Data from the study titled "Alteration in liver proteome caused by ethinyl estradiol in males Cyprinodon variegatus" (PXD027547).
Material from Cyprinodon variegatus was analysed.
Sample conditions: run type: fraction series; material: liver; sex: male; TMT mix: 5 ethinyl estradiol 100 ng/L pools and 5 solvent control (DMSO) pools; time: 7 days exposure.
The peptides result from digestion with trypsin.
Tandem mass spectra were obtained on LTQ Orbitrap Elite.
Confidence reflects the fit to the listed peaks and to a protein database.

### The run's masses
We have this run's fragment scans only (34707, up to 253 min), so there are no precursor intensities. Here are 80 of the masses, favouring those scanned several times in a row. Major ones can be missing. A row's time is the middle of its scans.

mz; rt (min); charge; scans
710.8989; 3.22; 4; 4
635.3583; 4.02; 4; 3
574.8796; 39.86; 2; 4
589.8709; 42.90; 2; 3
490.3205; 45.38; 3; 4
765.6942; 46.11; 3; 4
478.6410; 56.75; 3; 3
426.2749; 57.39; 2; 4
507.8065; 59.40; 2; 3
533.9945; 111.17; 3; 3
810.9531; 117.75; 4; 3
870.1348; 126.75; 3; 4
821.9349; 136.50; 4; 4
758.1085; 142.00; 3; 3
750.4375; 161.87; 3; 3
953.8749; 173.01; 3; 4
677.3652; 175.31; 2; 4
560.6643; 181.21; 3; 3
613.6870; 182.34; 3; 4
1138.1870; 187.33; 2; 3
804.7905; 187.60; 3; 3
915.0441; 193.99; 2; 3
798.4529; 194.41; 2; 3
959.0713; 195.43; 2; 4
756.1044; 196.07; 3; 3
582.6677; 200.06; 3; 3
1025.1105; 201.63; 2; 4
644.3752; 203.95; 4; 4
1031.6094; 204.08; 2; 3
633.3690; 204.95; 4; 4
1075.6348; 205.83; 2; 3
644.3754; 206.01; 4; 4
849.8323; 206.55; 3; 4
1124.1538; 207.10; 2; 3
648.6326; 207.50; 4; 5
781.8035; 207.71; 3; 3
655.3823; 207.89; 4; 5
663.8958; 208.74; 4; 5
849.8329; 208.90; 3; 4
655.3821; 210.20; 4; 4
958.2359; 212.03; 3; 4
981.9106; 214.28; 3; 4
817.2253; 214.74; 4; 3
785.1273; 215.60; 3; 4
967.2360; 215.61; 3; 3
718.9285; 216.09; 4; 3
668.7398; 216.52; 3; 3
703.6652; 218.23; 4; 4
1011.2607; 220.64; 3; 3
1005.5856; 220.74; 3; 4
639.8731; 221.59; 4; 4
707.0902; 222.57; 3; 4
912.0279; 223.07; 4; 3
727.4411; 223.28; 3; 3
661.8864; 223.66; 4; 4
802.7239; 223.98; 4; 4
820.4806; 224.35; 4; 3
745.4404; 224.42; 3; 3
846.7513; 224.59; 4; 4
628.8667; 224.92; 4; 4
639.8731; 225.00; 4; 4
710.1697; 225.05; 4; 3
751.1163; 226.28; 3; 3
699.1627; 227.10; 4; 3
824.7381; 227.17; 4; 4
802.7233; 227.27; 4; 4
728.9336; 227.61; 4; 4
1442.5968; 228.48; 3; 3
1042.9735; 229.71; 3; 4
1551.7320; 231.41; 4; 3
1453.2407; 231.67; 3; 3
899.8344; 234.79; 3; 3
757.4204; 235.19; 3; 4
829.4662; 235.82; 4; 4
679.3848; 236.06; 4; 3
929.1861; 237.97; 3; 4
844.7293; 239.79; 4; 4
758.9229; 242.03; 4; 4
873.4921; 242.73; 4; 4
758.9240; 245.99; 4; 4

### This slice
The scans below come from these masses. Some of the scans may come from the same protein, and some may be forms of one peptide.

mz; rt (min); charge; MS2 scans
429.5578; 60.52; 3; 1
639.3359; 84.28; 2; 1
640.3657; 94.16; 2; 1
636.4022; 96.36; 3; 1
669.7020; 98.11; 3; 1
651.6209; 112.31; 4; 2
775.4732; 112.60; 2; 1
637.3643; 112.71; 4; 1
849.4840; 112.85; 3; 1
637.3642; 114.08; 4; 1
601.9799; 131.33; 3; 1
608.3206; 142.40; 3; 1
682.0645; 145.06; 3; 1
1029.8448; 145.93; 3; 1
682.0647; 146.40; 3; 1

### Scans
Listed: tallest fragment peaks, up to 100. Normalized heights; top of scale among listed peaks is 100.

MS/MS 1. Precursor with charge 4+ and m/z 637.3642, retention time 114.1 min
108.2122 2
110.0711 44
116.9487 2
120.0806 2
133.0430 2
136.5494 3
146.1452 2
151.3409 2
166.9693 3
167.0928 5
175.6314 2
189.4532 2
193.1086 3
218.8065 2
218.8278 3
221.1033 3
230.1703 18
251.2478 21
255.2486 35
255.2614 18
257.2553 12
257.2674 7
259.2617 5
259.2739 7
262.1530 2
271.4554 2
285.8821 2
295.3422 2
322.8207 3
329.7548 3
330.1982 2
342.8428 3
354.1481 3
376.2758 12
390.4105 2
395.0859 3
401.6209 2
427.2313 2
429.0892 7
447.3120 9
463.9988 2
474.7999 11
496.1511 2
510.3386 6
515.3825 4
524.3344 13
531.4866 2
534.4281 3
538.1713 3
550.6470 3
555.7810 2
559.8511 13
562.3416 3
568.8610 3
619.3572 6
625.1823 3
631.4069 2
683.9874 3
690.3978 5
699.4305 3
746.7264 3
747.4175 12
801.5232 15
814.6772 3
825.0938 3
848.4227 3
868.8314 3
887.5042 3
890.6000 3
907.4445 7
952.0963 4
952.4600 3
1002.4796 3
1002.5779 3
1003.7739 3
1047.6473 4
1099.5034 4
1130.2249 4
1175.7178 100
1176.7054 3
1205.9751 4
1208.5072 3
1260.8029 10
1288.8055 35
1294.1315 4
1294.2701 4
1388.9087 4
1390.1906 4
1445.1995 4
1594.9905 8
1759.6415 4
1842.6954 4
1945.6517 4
Top candidate: [+229.1629]-K[+229.1629]VDFVAGLHTIC[+57.0215]GAGDAK[+229.1629] (prob. 99%)
Protein: Homogentisate 1,2-dioxygenase (A0A3Q2CKA6)
Peak labels: 110.0711 -> immonium H; 120.0806 -> immonium F; 133.0430 -> immonium C(cam); 230.1703 -> intact tag; 376.2758 -> y1; 447.3120 -> y2; 474.7999 -> b4(2+); 524.3344 -> b5(2+); 559.8511 -> b6(2+); 562.3416 -> y3; 619.3572 -> y4; 690.3978 -> y5; 747.4175 -> y6; 801.5232 -> b3; 907.4445 -> y7; 1047.6473 -> b5; 1175.7178 -> b7; 1260.8029 -> a8; 1288.8055 -> b8

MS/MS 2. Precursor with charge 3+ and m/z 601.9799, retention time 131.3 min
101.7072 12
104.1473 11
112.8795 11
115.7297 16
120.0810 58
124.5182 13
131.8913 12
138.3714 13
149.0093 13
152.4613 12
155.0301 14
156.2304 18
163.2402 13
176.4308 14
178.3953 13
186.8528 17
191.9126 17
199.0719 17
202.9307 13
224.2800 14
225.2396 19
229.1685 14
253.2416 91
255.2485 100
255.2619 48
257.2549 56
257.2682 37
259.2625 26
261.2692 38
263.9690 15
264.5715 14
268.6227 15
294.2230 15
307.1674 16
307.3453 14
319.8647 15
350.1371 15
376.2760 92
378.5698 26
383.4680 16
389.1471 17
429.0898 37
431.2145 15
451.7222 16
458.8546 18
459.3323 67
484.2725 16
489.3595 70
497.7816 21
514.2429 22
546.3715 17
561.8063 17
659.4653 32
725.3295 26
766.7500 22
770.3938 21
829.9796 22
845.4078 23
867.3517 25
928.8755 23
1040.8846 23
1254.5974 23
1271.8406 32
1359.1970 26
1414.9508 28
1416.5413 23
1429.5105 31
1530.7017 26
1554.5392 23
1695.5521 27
Top candidate: [+229.1629]-NC[+57.0215]M[+15.9949]SEFMGLIK[+229.1629] (prob. 90%)
Protein: Homogentisate 1,2-dioxygenase (A0A3Q2CKA6)
Peak labels: 120.0810 -> immonium F; 376.2760 -> y1; 489.3595 -> y2; 659.4653 -> y4; 867.3517 -> b5

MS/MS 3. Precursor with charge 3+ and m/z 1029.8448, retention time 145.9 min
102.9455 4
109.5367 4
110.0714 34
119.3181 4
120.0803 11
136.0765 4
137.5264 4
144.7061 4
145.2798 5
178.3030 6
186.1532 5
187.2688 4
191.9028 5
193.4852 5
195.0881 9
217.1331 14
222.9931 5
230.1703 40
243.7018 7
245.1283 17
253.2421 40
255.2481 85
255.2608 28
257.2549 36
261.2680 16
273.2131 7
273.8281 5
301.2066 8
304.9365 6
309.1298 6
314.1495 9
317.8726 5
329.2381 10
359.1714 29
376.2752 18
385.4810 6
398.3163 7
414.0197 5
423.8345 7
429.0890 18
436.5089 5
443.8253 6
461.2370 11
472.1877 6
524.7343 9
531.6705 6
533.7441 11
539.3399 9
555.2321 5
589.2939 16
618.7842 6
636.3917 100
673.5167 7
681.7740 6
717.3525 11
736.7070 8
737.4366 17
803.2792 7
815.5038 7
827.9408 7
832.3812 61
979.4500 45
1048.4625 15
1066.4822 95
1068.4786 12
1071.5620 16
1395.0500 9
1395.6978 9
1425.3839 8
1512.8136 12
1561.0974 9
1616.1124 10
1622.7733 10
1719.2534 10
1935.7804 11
Top candidate: [+229.1629]-AC[+57.0215]QQDFSPFNVVAWHGNYTPYK[+229.1629] (prob. 99%)
Protein: Homogentisate 1,2-dioxygenase (A0A3Q2CKA6)
Peak labels: 110.0714 -> immonium H; 120.0803 -> immonium F; 136.0765 -> immonium Y; 195.0881 -> internal-HG; 217.1331 -> internal-PF-28; 230.1703 -> intact tag; 245.1283 -> internal-PF; 273.2131 -> a1; 301.2066 -> b1; 309.1298 -> internal-HGN; 359.1714 -> internal-PFN; 376.2752 -> y1; 461.2370 -> b2; 539.3399 -> y2; 589.2939 -> b3; 636.3917 -> y3; 717.3525 -> b4; 737.4366 -> y4; 832.3812 -> b5; 979.4500 -> b6; 1048.4625 -> b7-18; 1066.4822 -> b7; 1071.5620 -> y7; 1622.7733 -> b12

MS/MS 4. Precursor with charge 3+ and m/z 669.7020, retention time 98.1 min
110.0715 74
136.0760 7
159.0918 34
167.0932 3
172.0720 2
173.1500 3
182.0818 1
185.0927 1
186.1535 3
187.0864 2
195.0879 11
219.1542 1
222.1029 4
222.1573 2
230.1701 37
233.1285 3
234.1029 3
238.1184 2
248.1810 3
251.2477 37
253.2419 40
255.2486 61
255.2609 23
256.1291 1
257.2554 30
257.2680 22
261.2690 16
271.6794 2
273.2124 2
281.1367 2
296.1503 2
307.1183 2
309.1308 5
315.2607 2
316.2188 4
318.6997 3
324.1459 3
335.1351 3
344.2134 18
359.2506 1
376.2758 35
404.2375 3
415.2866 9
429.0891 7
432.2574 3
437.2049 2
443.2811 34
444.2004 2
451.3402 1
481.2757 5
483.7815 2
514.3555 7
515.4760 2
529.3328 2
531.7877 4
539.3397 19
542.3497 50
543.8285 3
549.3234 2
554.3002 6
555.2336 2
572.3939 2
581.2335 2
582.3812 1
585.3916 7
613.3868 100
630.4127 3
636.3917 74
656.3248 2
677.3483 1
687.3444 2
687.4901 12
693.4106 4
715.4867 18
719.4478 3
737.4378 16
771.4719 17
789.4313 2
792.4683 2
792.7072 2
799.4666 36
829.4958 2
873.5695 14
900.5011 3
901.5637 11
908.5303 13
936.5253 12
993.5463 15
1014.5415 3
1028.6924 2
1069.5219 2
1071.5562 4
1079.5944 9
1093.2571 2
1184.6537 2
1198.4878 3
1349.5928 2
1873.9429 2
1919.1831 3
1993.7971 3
Compared with scan 3, this peptide measures about 1080.43 Da lighter. The peaks in common include that scan's y1, y2, y3 and y4. Moved by the same mass: scan 3's b12 to 542.3497 (b3 here).
Top candidate: [+229.1629]-NVVAWHGNYTPYK[+229.1629] (prob. 99%)
Protein: Homogentisate 1,2-dioxygenase (A0A3Q2CKA6)
Peak labels: 110.0715 -> immonium H; 136.0760 -> immonium Y; 159.0918 -> immonium W; 167.0932 -> internal-HG-28; 172.0720 -> internal-GN; 195.0879 -> internal-HG; 230.1701 -> intact tag; 296.1503 -> internal-WH-28; 309.1308 -> internal-HGN; 316.2188 -> a1; 318.6997 -> y3(2+); 324.1459 -> internal-WH; 335.1351 -> internal-GNY; 344.2134 -> b1; 359.2506 -> y1-17; 376.2758 -> y1; 415.2866 -> a2; 443.2811 -> b2; 514.3555 -> a3; 539.3397 -> y2; 542.3497 -> b3; 554.3002 -> b8(2+); 585.3916 -> a4; 613.3868 -> b4; 636.3917 -> y3; 677.3483 -> b10-18(2+); 737.4378 -> y4; 771.4719 -> a5; 799.4666 -> b5; 900.5011 -> y5; 908.5303 -> a6; 936.5253 -> b6; 993.5463 -> b7; 1014.5415 -> y6

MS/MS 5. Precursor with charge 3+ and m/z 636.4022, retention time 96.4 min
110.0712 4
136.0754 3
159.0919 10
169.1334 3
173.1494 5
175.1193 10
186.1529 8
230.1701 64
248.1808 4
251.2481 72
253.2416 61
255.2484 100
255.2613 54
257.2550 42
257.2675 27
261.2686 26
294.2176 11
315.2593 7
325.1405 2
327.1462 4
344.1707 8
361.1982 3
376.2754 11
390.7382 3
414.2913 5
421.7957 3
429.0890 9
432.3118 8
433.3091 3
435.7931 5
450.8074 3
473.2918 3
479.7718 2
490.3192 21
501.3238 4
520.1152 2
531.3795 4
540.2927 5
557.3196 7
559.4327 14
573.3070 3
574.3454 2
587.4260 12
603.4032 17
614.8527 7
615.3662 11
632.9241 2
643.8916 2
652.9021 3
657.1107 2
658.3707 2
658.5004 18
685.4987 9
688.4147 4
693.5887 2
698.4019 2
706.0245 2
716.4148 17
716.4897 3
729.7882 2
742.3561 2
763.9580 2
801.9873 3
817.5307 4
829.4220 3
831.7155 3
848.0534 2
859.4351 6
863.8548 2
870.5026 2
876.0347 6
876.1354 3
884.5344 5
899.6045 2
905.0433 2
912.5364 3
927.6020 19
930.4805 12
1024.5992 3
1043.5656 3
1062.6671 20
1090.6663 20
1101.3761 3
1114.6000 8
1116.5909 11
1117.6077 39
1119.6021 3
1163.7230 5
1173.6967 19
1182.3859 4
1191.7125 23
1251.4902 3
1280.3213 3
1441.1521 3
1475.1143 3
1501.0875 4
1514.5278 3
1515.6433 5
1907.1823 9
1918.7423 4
Top candidate: [+229.1629]-K[+229.1629]VPSGYTIINK[+229.1629] (prob. 99%)
Protein: Homogentisate 1,2-dioxygenase (A0A3Q2CKA6)
Peak labels: 136.0754 -> immonium Y; 230.1701 -> intact tag; 294.2176 -> b1(2+); 376.2754 -> y1; 435.7931 -> b4(2+); 473.2918 -> y2-17; 490.3192 -> y2; 559.4327 -> a1; 587.4260 -> b1; 603.4032 -> y3; 643.8916 -> b8-18(2+); 652.9021 -> b8(2+); 658.5004 -> a2; 716.4897 -> y4; 817.5307 -> y5; 899.6045 -> a5; 927.6020 -> b5; 1062.6671 -> a6; 1090.6663 -> b6; 1163.7230 -> a7; 1173.6967 -> b7-18; 1191.7125 -> b7; 1907.1823 -> precursor

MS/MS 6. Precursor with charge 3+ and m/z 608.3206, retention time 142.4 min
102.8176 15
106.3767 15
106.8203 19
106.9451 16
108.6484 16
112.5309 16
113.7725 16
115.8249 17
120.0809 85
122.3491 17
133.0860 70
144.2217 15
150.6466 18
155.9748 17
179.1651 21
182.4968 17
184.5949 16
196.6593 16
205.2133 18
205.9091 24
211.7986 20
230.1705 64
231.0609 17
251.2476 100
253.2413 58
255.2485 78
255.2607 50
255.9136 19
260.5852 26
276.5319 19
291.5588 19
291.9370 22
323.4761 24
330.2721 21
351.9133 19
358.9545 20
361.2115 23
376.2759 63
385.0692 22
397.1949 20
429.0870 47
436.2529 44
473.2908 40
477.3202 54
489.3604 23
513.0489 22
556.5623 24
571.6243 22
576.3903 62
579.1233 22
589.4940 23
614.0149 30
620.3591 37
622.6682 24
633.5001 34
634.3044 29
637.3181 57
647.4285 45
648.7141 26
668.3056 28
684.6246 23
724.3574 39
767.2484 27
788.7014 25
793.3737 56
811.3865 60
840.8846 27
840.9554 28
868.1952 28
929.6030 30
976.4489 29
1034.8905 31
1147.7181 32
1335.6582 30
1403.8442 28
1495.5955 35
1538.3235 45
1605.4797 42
Top candidate: [+229.1629]-MFESSFSMAVTK[+229.1629] (prob. 99%)
Protein: Homogentisate 1,2-dioxygenase (A0A3Q2CKA6)
Peak labels: 120.0809 -> immonium F; 230.1705 -> intact tag; 361.2115 -> b1; 376.2759 -> y1; 477.3202 -> y2; 576.3903 -> y3; 637.3181 -> b3; 647.4285 -> y4; 724.3574 -> b4; 793.3737 -> b5-18; 811.3865 -> b5

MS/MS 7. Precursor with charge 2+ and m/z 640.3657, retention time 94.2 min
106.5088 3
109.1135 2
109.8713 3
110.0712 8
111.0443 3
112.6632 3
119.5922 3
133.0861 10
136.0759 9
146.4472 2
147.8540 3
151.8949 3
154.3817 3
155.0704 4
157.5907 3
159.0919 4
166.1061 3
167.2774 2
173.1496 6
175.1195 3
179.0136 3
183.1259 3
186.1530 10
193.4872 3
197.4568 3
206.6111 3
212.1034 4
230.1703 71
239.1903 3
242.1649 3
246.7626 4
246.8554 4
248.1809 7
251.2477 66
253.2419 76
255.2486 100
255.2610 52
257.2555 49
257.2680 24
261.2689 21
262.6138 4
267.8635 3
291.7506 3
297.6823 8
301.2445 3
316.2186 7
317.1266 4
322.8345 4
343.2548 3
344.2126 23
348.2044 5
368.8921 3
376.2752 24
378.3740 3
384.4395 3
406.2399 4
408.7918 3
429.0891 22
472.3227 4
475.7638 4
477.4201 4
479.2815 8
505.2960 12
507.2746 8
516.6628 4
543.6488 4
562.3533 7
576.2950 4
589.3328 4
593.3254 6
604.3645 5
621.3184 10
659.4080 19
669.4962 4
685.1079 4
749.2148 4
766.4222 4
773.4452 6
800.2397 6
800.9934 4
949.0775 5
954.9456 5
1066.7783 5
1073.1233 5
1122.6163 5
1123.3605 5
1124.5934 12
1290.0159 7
Top candidate: not identified

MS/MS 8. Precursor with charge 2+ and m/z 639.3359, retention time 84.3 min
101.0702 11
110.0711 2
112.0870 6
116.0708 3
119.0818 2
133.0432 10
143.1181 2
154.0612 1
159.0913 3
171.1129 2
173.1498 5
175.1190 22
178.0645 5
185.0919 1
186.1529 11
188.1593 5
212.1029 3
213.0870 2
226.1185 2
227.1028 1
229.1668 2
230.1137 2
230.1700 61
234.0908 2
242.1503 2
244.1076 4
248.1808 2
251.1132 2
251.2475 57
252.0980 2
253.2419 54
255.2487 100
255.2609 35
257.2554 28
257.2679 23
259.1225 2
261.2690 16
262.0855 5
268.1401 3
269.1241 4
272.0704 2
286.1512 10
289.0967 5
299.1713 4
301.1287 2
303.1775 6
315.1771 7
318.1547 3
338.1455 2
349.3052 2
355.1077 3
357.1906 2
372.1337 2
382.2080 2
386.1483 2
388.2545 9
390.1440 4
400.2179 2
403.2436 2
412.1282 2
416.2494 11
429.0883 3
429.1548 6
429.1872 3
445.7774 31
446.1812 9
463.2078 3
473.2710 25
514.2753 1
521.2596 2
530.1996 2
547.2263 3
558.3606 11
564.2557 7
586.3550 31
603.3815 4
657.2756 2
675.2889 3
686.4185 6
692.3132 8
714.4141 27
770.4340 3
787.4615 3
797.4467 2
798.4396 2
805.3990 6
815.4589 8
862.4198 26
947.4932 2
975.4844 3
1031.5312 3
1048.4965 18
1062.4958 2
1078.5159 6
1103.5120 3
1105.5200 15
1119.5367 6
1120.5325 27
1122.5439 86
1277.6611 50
Top candidate: [+229.1629]-WGLQTC[+57.0215]QR (prob. 99%)
Protein: Homogentisate 1,2-dioxygenase (A0A3Q2CKA6)
Peak labels: 101.0702 -> immonium Q; 112.0870 -> immonium R-17; 133.0432 -> immonium C(cam); 159.0913 -> immonium W; 175.1190 -> y1; 230.1700 -> intact tag; 286.1512 -> y2-17; 299.1713 -> internal-GLQ; 303.1775 -> y2; 338.1455 -> y5-17(2+); 372.1337 -> internal-QTC[+57.0215]-18; 388.2545 -> a1; 390.1440 -> internal-QTC[+57.0215]; 400.2179 -> internal-GLQT; 416.2494 -> b1; 446.1812 -> y3-17; 463.2078 -> y3; 473.2710 -> b2; 547.2263 -> y4-17; 558.3606 -> a3; 564.2557 -> y4; 586.3550 -> b3; 675.2889 -> y5-17; 686.4185 -> a4; 692.3132 -> y5; 714.4141 -> b4; 787.4615 -> a5; 797.4467 -> b5-18; 798.4396 -> b5-17; 805.3990 -> y6; 815.4589 -> b5; 862.4198 -> y7; 947.4932 -> a6; 975.4844 -> b6; 1277.6611 -> precursor

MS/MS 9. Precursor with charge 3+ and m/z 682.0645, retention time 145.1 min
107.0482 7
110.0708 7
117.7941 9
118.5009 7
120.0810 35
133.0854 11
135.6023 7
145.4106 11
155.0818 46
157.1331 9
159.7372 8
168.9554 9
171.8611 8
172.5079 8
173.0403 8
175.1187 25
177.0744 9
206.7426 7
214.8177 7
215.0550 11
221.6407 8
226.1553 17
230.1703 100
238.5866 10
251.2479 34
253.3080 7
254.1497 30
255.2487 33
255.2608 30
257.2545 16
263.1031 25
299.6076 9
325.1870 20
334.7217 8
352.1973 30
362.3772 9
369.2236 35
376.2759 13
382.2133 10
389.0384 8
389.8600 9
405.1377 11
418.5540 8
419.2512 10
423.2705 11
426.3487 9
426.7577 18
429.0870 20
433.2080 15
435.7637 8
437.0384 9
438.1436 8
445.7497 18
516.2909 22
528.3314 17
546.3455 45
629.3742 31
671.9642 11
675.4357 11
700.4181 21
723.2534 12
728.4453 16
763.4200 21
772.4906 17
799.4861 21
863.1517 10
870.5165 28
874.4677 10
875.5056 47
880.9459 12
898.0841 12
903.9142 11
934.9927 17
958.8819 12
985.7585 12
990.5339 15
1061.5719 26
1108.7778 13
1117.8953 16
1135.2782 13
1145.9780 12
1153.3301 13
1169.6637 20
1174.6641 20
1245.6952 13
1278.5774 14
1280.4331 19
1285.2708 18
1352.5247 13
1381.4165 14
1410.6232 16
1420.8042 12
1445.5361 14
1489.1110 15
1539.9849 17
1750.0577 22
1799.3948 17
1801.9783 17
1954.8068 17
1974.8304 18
Top candidate: STK[+229.1629]PGVAIADFVIFPPR (prob. 99%)
Protein: Homogentisate 1,2-dioxygenase (A0A3Q2CKA6)
Peak labels: 120.0810 -> immonium F; 175.1187 -> y1; 230.1703 -> intact tag; 254.1497 -> internal-PGV; 325.1870 -> internal-PGVA; 352.1973 -> y3-17; 369.2236 -> y3; 426.7577 -> b7-18(2+); 433.2080 -> internal-ADFV; 435.7637 -> b7(2+); 516.2909 -> y4; 528.3314 -> b3-18; 546.3455 -> b3; 629.3742 -> y5; 700.4181 -> b5; 728.4453 -> y6; 799.4861 -> b6; 870.5165 -> b7; 875.5056 -> y7; 990.5339 -> y8; 1061.5719 -> y9; 1169.6637 -> b10; 1174.6641 -> y10; 1245.6952 -> y11

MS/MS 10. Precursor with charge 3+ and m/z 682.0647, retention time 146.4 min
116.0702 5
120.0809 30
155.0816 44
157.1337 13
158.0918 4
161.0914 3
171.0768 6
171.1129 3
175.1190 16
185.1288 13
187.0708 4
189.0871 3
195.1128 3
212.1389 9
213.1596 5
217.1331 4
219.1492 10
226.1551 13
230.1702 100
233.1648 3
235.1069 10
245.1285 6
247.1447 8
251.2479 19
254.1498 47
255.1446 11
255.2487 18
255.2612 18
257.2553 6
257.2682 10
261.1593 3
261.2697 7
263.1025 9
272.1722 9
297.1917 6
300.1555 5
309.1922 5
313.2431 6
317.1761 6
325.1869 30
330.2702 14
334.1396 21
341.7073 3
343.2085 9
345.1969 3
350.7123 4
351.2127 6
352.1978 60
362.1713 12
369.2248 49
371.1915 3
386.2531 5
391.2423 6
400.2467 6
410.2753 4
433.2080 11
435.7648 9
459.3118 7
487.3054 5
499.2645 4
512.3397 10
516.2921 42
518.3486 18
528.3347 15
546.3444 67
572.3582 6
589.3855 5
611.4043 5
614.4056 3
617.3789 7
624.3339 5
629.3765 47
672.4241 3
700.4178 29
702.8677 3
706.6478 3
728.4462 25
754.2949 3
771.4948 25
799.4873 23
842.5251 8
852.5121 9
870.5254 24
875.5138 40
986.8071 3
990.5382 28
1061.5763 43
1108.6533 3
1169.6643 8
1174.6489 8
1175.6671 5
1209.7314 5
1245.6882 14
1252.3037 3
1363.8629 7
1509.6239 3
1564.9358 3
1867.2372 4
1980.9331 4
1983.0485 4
Same precursor as scan 9. The peaks in common include that scan's y3, y4, y5, y6, y7, y8, y9 and y11.
Top candidate: STK[+229.1629]PGVAIADFVIFPPR (prob. 99%)
Protein: Homogentisate 1,2-dioxygenase (A0A3Q2CKA6)
Peak labels: 120.0809 -> immonium F; 155.0816 -> internal-PG; 157.1337 -> internal-AI-28; 158.0918 -> y1-17; 161.0914 -> a2; 171.0768 -> b2-18; 171.1129 -> internal-VA; 175.1190 -> y1; 185.1288 -> internal-AI; 187.0708 -> internal-AD; 189.0871 -> b2; 195.1128 -> internal-PP; 213.1596 -> internal-VI; 217.1331 -> internal-FP-28; 219.1492 -> internal-FV-28; 230.1702 -> intact tag; 233.1648 -> internal-IF-28; 235.1069 -> internal-DF-28; 245.1285 -> internal-FP; 247.1447 -> internal-FV; 254.1498 -> internal-PGV; 255.1446 -> y2-17; 261.1593 -> internal-IF; 263.1025 -> internal-DF; 272.1722 -> y2; 300.1555 -> internal-IAD; 325.1869 -> internal-PGVA; 334.1396 -> internal-ADF; 341.7073 -> b5-18(2+); 350.7123 -> b5(2+); 351.2127 -> y3-18; 352.1978 -> y3-17; 362.1713 -> internal-DFV; 369.2248 -> y3; 371.1915 -> internal-AIAD; 391.2423 -> b6-18(2+); 400.2467 -> b6(2+); 433.2080 -> internal-ADFV; 435.7648 -> b7(2+); 459.3118 -> internal-TK[+229.1629]; 499.2645 -> y4-17; 512.3397 -> internal-K[+229.1629]PG; 516.2921 -> y4; 518.3486 -> a3; 528.3347 -> b3-18; 546.3444 -> b3; 611.4043 -> internal-K[+229.1629]PGV; 629.3765 -> y5; 672.4241 -> a5; 700.4178 -> b5; 728.4462 -> y6; 771.4948 -> a6; 799.4873 -> b6; 842.5251 -> a7; 852.5121 -> b7-18; 870.5254 -> b7; 875.5138 -> y7; 990.5382 -> y8; 1061.5763 -> y9; 1169.6643 -> b10; 1245.6882 -> y11

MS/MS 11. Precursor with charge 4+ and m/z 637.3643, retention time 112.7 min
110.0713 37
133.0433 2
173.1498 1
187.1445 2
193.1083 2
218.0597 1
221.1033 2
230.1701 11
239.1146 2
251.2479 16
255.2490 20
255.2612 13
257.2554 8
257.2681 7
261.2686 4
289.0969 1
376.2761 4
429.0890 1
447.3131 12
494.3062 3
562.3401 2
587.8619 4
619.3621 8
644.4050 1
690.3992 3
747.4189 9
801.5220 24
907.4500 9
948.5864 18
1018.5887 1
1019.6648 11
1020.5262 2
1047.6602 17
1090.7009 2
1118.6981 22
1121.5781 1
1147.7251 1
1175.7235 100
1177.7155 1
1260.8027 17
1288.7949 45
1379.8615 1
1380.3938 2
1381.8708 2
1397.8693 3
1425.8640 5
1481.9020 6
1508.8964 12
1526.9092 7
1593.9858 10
The same precursor as scan 1. Recurring here: scan 1's b8, y1, y2, y3, y4, y5, y6 and y7.
Top candidate: [+229.1629]-K[+229.1629]VDFVAGLHTIC[+57.0215]GAGDAK[+229.1629] (prob. 99%)
Protein: Homogentisate 1,2-dioxygenase (A0A3Q2CKA6)
Peak labels: 110.0713 -> immonium H; 133.0433 -> immonium C(cam); 218.0597 -> internal-C[+57.0215]G; 221.1033 -> internal-HT-18; 230.1701 -> intact tag; 239.1146 -> internal-HT; 289.0969 -> internal-C[+57.0215]GA; 376.2761 -> y1; 447.3131 -> y2; 562.3401 -> y3; 619.3621 -> y4; 690.3992 -> y5; 747.4189 -> y6; 801.5220 -> b3; 907.4500 -> y7; 948.5864 -> b4; 1019.6648 -> a5; 1020.5262 -> y8; 1047.6602 -> b5; 1090.7009 -> a6; 1118.6981 -> b6; 1121.5781 -> y9; 1147.7251 -> a7; 1175.7235 -> b7; 1260.8027 -> a8; 1288.7949 -> b8; 1397.8693 -> a9; 1425.8640 -> b9; 1508.8964 -> b10-18; 1526.9092 -> b10

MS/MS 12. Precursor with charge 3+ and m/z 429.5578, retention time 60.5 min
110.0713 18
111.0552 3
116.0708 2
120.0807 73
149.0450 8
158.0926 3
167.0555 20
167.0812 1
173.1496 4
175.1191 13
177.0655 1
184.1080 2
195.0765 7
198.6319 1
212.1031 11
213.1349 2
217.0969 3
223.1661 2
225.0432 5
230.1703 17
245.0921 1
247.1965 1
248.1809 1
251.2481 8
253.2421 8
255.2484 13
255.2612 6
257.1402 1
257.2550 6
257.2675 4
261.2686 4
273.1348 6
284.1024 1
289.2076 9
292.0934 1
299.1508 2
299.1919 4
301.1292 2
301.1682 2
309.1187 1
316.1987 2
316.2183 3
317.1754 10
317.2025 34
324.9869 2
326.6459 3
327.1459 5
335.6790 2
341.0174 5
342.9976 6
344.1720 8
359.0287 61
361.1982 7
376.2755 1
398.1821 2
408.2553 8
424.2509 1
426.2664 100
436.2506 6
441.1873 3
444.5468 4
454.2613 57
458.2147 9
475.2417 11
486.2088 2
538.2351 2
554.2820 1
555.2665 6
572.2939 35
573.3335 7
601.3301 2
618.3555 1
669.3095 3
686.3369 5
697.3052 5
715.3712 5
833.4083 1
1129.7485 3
Top candidate: [+229.1629]-SHFNPNWR (prob. 99%)
Protein: Homogentisate 1,2-dioxygenase (A0A3Q2CKA6)
Peak labels: 110.0713 -> immonium H; 120.0807 -> immonium F; 158.0926 -> y1-17; 175.1191 -> y1; 184.1080 -> internal-NP-28; 212.1031 -> internal-NP; 230.1703 -> intact tag; 273.1348 -> internal-NW-28; 289.2076 -> a1; 301.1292 -> internal-NW; 301.1682 -> b3(2+); 317.2025 -> b1; 344.1720 -> y2-17; 361.1982 -> y2; 398.1821 -> internal-PNW; 426.2664 -> a2; 436.2506 -> b2-18; 454.2613 -> b2; 458.2147 -> y3-17; 475.2417 -> y3; 554.2820 -> y4-18; 555.2665 -> y4-17; 572.2939 -> y4; 573.3335 -> a3; 601.3301 -> b3; 669.3095 -> y5-17; 686.3369 -> y5; 715.3712 -> b4; 833.4083 -> y6

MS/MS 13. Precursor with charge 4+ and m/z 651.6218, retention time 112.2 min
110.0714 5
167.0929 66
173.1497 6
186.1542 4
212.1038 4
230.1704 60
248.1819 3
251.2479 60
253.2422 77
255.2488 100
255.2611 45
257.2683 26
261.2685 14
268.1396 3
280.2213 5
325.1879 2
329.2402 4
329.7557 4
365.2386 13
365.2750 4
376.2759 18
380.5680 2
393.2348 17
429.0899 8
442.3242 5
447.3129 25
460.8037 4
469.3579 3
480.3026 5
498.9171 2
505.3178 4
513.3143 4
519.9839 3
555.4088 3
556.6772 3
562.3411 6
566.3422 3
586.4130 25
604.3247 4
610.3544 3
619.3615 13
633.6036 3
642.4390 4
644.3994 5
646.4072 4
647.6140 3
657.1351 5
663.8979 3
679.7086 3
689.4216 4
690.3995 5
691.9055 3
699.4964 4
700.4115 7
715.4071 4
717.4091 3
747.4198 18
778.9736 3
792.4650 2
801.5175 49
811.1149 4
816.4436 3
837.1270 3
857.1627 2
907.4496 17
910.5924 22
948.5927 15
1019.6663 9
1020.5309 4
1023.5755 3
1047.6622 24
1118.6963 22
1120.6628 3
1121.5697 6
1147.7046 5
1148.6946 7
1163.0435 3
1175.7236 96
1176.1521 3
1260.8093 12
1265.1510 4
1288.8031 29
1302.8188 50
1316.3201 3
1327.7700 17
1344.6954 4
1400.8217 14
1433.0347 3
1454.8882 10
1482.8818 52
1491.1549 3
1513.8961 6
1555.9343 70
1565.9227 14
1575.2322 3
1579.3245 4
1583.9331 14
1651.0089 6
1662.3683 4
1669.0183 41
Relative to scan 11, the neutral mass is about 57.03 Da heavier. Shared peaks include that scan's y1, y2, y3, y4, y5, y6, y7 and y8. Moved by the same mass: that scan's b9 to 1482.8818, b10 to 1583.9331.
Top candidate: [+229.1629]-K[+229.1629]VDFVAGLH[+57.0215]TIC[+57.0215]GAGDAK[+229.1629] (prob. 90%)
Protein: Homogentisate 1,2-dioxygenase (A0A3Q2CKA6)
Peak labels: 110.0714 -> immonium H; 230.1704 -> intact tag; 376.2759 -> y1; 447.3129 -> y2; 562.3411 -> y3; 566.3422 -> b11(3+); 619.3615 -> y4; 690.3995 -> y5; 747.4198 -> y6; 792.4650 -> b10(2+); 801.5175 -> b3; 907.4496 -> y7; 948.5927 -> b4; 1019.6663 -> a5; 1020.5309 -> y8; 1047.6622 -> b5; 1118.6963 -> b6; 1175.7236 -> b7; 1260.8093 -> a8; 1288.8031 -> b8; 1454.8882 -> a9; 1482.8818 -> b9; 1555.9343 -> a10; 1565.9227 -> b10-18; 1583.9331 -> b10

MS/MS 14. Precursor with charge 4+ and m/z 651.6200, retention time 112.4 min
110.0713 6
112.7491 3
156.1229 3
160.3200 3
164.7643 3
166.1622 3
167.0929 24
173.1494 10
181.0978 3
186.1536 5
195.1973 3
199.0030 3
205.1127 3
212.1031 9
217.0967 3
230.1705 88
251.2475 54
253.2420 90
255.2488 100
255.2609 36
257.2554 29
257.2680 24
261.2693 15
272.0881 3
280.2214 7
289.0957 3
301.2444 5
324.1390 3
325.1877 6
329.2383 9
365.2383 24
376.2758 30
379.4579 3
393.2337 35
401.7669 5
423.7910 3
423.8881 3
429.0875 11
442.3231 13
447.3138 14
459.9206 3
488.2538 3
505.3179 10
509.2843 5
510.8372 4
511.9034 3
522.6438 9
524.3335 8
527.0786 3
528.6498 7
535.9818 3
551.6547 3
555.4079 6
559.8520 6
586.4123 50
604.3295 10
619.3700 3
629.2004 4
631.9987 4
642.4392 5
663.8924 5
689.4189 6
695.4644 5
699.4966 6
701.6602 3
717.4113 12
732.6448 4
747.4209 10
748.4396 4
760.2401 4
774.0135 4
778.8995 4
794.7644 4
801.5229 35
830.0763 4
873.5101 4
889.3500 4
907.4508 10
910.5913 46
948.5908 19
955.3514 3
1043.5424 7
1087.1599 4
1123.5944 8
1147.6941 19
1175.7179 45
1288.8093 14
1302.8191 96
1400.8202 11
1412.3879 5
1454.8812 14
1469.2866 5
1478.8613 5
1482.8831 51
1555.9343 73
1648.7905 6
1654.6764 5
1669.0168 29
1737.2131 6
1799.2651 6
Same precursor as scan 13 and at about the same time. The peaks in common include scan 13's b4, b7, b8, b9, y1, y2, y6 and y7.
Top candidate: [+229.1629]-K[+229.1629]VDFVAGLH[+57.0215]TIC[+57.0215]GAGDAK[+229.1629] (prob. 80%); else [+229.1629]-VK[+229.1629]DFVAGLH[+57.0215]TIC[+57.0215]GAGDAK[+229.1629] (prob. 10%)
These differ by one swap of neighbours.
Protein: Homogentisate 1,2-dioxygenase (A0A3Q2CKA6), if the peptide is right
Peak labels, assuming the first: 110.0713 -> immonium H; 230.1705 -> intact tag; 376.2758 -> y1; 447.3138 -> y2; 524.3335 -> b5(2+); 528.6498 -> b10(3+); 559.8520 -> b6(2+); 747.4209 -> y6; 778.8995 -> y13(2+); 801.5229 -> b3; 907.4508 -> y7; 948.5908 -> b4; 1175.7179 -> b7; 1288.8093 -> b8; 1454.8812 -> a9; 1482.8831 -> b9

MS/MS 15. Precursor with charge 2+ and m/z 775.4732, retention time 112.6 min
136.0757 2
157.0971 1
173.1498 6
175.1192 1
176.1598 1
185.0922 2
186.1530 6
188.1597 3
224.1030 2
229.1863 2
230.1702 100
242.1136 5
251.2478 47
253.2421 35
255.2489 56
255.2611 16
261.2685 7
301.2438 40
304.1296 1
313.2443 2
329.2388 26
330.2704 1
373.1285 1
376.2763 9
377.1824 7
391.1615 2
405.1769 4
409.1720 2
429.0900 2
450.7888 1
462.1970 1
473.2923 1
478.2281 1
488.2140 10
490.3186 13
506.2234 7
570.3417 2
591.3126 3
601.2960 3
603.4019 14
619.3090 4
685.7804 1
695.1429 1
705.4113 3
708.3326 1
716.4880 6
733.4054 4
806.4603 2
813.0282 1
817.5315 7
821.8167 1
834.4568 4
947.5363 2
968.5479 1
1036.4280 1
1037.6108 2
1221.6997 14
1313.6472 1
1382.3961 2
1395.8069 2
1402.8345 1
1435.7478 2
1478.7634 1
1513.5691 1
Relative to scan 5, this peptide measures about 357.25 Da lighter. Recurring here: scan 5's y1, y2, y3, y4 and y5. Shifted by that mass: that scan's b5 to 570.3417 (b4 here), b6 to 733.4054 (b5 here), b7 to 834.4568 (b6 here).
Top candidate: [+229.1629]-VPSGYTIINK[+229.1629] (prob. 99%)
Protein: Homogentisate 1,2-dioxygenase (A0A3Q2CKA6)
Peak labels: 136.0757 -> immonium Y; 224.1030 -> internal-PSG-18; 230.1702 -> intact tag; 242.1136 -> internal-PSG; 301.2438 -> a1; 329.2388 -> b1; 376.2763 -> y1; 405.1769 -> internal-PSGY; 409.1720 -> internal-SGYT; 473.2923 -> y2-17; 490.3186 -> y2; 506.2234 -> internal-PSGYT; 570.3417 -> b4; 603.4019 -> y3; 619.3090 -> internal-PSGYTI; 705.4113 -> a5; 716.4880 -> y4; 733.4054 -> b5; 806.4603 -> a6; 817.5315 -> y5; 834.4568 -> b6; 947.5363 -> b7; 1037.6108 -> y7; 1221.6997 -> y9

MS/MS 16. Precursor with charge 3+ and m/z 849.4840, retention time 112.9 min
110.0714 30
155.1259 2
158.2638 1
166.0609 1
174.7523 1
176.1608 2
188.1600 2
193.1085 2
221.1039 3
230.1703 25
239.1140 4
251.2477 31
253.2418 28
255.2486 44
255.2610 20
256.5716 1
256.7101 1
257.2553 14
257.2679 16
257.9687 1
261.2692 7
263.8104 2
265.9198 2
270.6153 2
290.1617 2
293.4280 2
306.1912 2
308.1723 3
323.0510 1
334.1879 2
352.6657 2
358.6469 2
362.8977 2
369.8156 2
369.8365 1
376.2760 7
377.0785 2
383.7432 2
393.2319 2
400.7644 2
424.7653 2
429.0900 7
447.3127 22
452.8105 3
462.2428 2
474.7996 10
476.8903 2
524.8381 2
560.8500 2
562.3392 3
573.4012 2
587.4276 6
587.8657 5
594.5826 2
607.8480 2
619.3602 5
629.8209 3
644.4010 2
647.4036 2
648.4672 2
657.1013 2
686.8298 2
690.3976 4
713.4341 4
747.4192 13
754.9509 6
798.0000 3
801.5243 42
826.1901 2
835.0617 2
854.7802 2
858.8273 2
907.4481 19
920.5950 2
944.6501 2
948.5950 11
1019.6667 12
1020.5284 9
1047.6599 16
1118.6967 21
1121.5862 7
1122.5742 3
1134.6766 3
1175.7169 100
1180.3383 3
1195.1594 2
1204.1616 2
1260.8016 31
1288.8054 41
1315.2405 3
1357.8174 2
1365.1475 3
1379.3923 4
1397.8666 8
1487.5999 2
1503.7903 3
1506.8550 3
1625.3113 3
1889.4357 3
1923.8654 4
Same neutral mass as scan 11, at another charge and at about the same time. Recurring here: scan 11's y2, y3, y4, y5, y6, y7, y8 and y9.
Top candidate: [+229.1629]-K[+229.1629]VDFVAGLHTIC[+57.0215]GAGDAK[+229.1629] (prob. 99%)
Protein: Homogentisate 1,2-dioxygenase (A0A3Q2CKA6)
Peak labels: 110.0714 -> immonium H; 221.1039 -> internal-HT-18; 230.1703 -> intact tag; 239.1140 -> internal-HT; 308.1723 -> internal-GLH; 376.2760 -> y1; 447.3127 -> y2; 474.7996 -> b4(2+); 562.3392 -> y3; 587.4276 -> b1; 619.3602 -> y4; 629.8209 -> y10(2+); 690.3976 -> y5; 713.4341 -> b9(2+); 747.4192 -> y6; 754.9509 -> b10-18(2+); 801.5243 -> b3; 907.4481 -> y7; 920.5950 -> a4; 948.5950 -> b4; 1019.6667 -> a5; 1020.5284 -> y8; 1047.6599 -> b5; 1118.6967 -> b6; 1121.5862 -> y9; 1175.7169 -> b7; 1260.8016 -> a8; 1288.8054 -> b8

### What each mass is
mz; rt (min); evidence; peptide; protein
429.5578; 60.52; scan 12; [+229.1629]-SHFNPNWR; Homogentisate 1,2-dioxygenase (A0A3Q2CKA6)
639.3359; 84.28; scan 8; [+229.1629]-WGLQTC[+57.0215]QR; Homogentisate 1,2-dioxygenase (A0A3Q2CKA6)
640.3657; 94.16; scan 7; unlabelled; -
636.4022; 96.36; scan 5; [+229.1629]-K[+229.1629]VPSGYTIINK[+229.1629]; Homogentisate 1,2-dioxygenase (A0A3Q2CKA6)
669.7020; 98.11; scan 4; [+229.1629]-NVVAWHGNYTPYK[+229.1629]; Homogentisate 1,2-dioxygenase (A0A3Q2CKA6)
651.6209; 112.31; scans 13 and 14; [+229.1629]-K[+229.1629]VDFVAGLH[+57.0215]TIC[+57.0215]GAGDAK[+229.1629]; Homogentisate 1,2-dioxygenase (A0A3Q2CKA6)
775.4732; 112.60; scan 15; [+229.1629]-VPSGYTIINK[+229.1629]; Homogentisate 1,2-dioxygenase (A0A3Q2CKA6)
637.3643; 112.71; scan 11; [+229.1629]-K[+229.1629]VDFVAGLHTIC[+57.0215]GAGDAK[+229.1629]; Homogentisate 1,2-dioxygenase (A0A3Q2CKA6)
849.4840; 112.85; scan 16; [+229.1629]-K[+229.1629]VDFVAGLHTIC[+57.0215]GAGDAK[+229.1629]; Homogentisate 1,2-dioxygenase (A0A3Q2CKA6)
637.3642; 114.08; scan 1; [+229.1629]-K[+229.1629]VDFVAGLHTIC[+57.0215]GAGDAK[+229.1629]; Homogentisate 1,2-dioxygenase (A0A3Q2CKA6)
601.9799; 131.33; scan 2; [+229.1629]-NC[+57.0215]M[+15.9949]SEFMGLIK[+229.1629]; Homogentisate 1,2-dioxygenase (A0A3Q2CKA6)
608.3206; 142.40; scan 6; [+229.1629]-MFESSFSMAVTK[+229.1629]; Homogentisate 1,2-dioxygenase (A0A3Q2CKA6)
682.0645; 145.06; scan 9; STK[+229.1629]PGVAIADFVIFPPR; Homogentisate 1,2-dioxygenase (A0A3Q2CKA6)
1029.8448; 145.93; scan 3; [+229.1629]-AC[+57.0215]QQDFSPFNVVAWHGNYTPYK[+229.1629]; Homogentisate 1,2-dioxygenase (A0A3Q2CKA6)
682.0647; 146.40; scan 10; STK[+229.1629]PGVAIADFVIFPPR; Homogentisate 1,2-dioxygenase (A0A3Q2CKA6)

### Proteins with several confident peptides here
- Scans 1, 2, 3, 4, 5, 6, 8, 9, 10, 11, 12, 13, 15 and 16: 10 peptides of Homogentisate 1,2-dioxygenase (A0A3Q2CKA6). These scans cover residues 109-126, 238-248, 255-276, 305-321, 337-347, 399-418 and 432-439 of its 443 residues. Scan 14 may belong here too.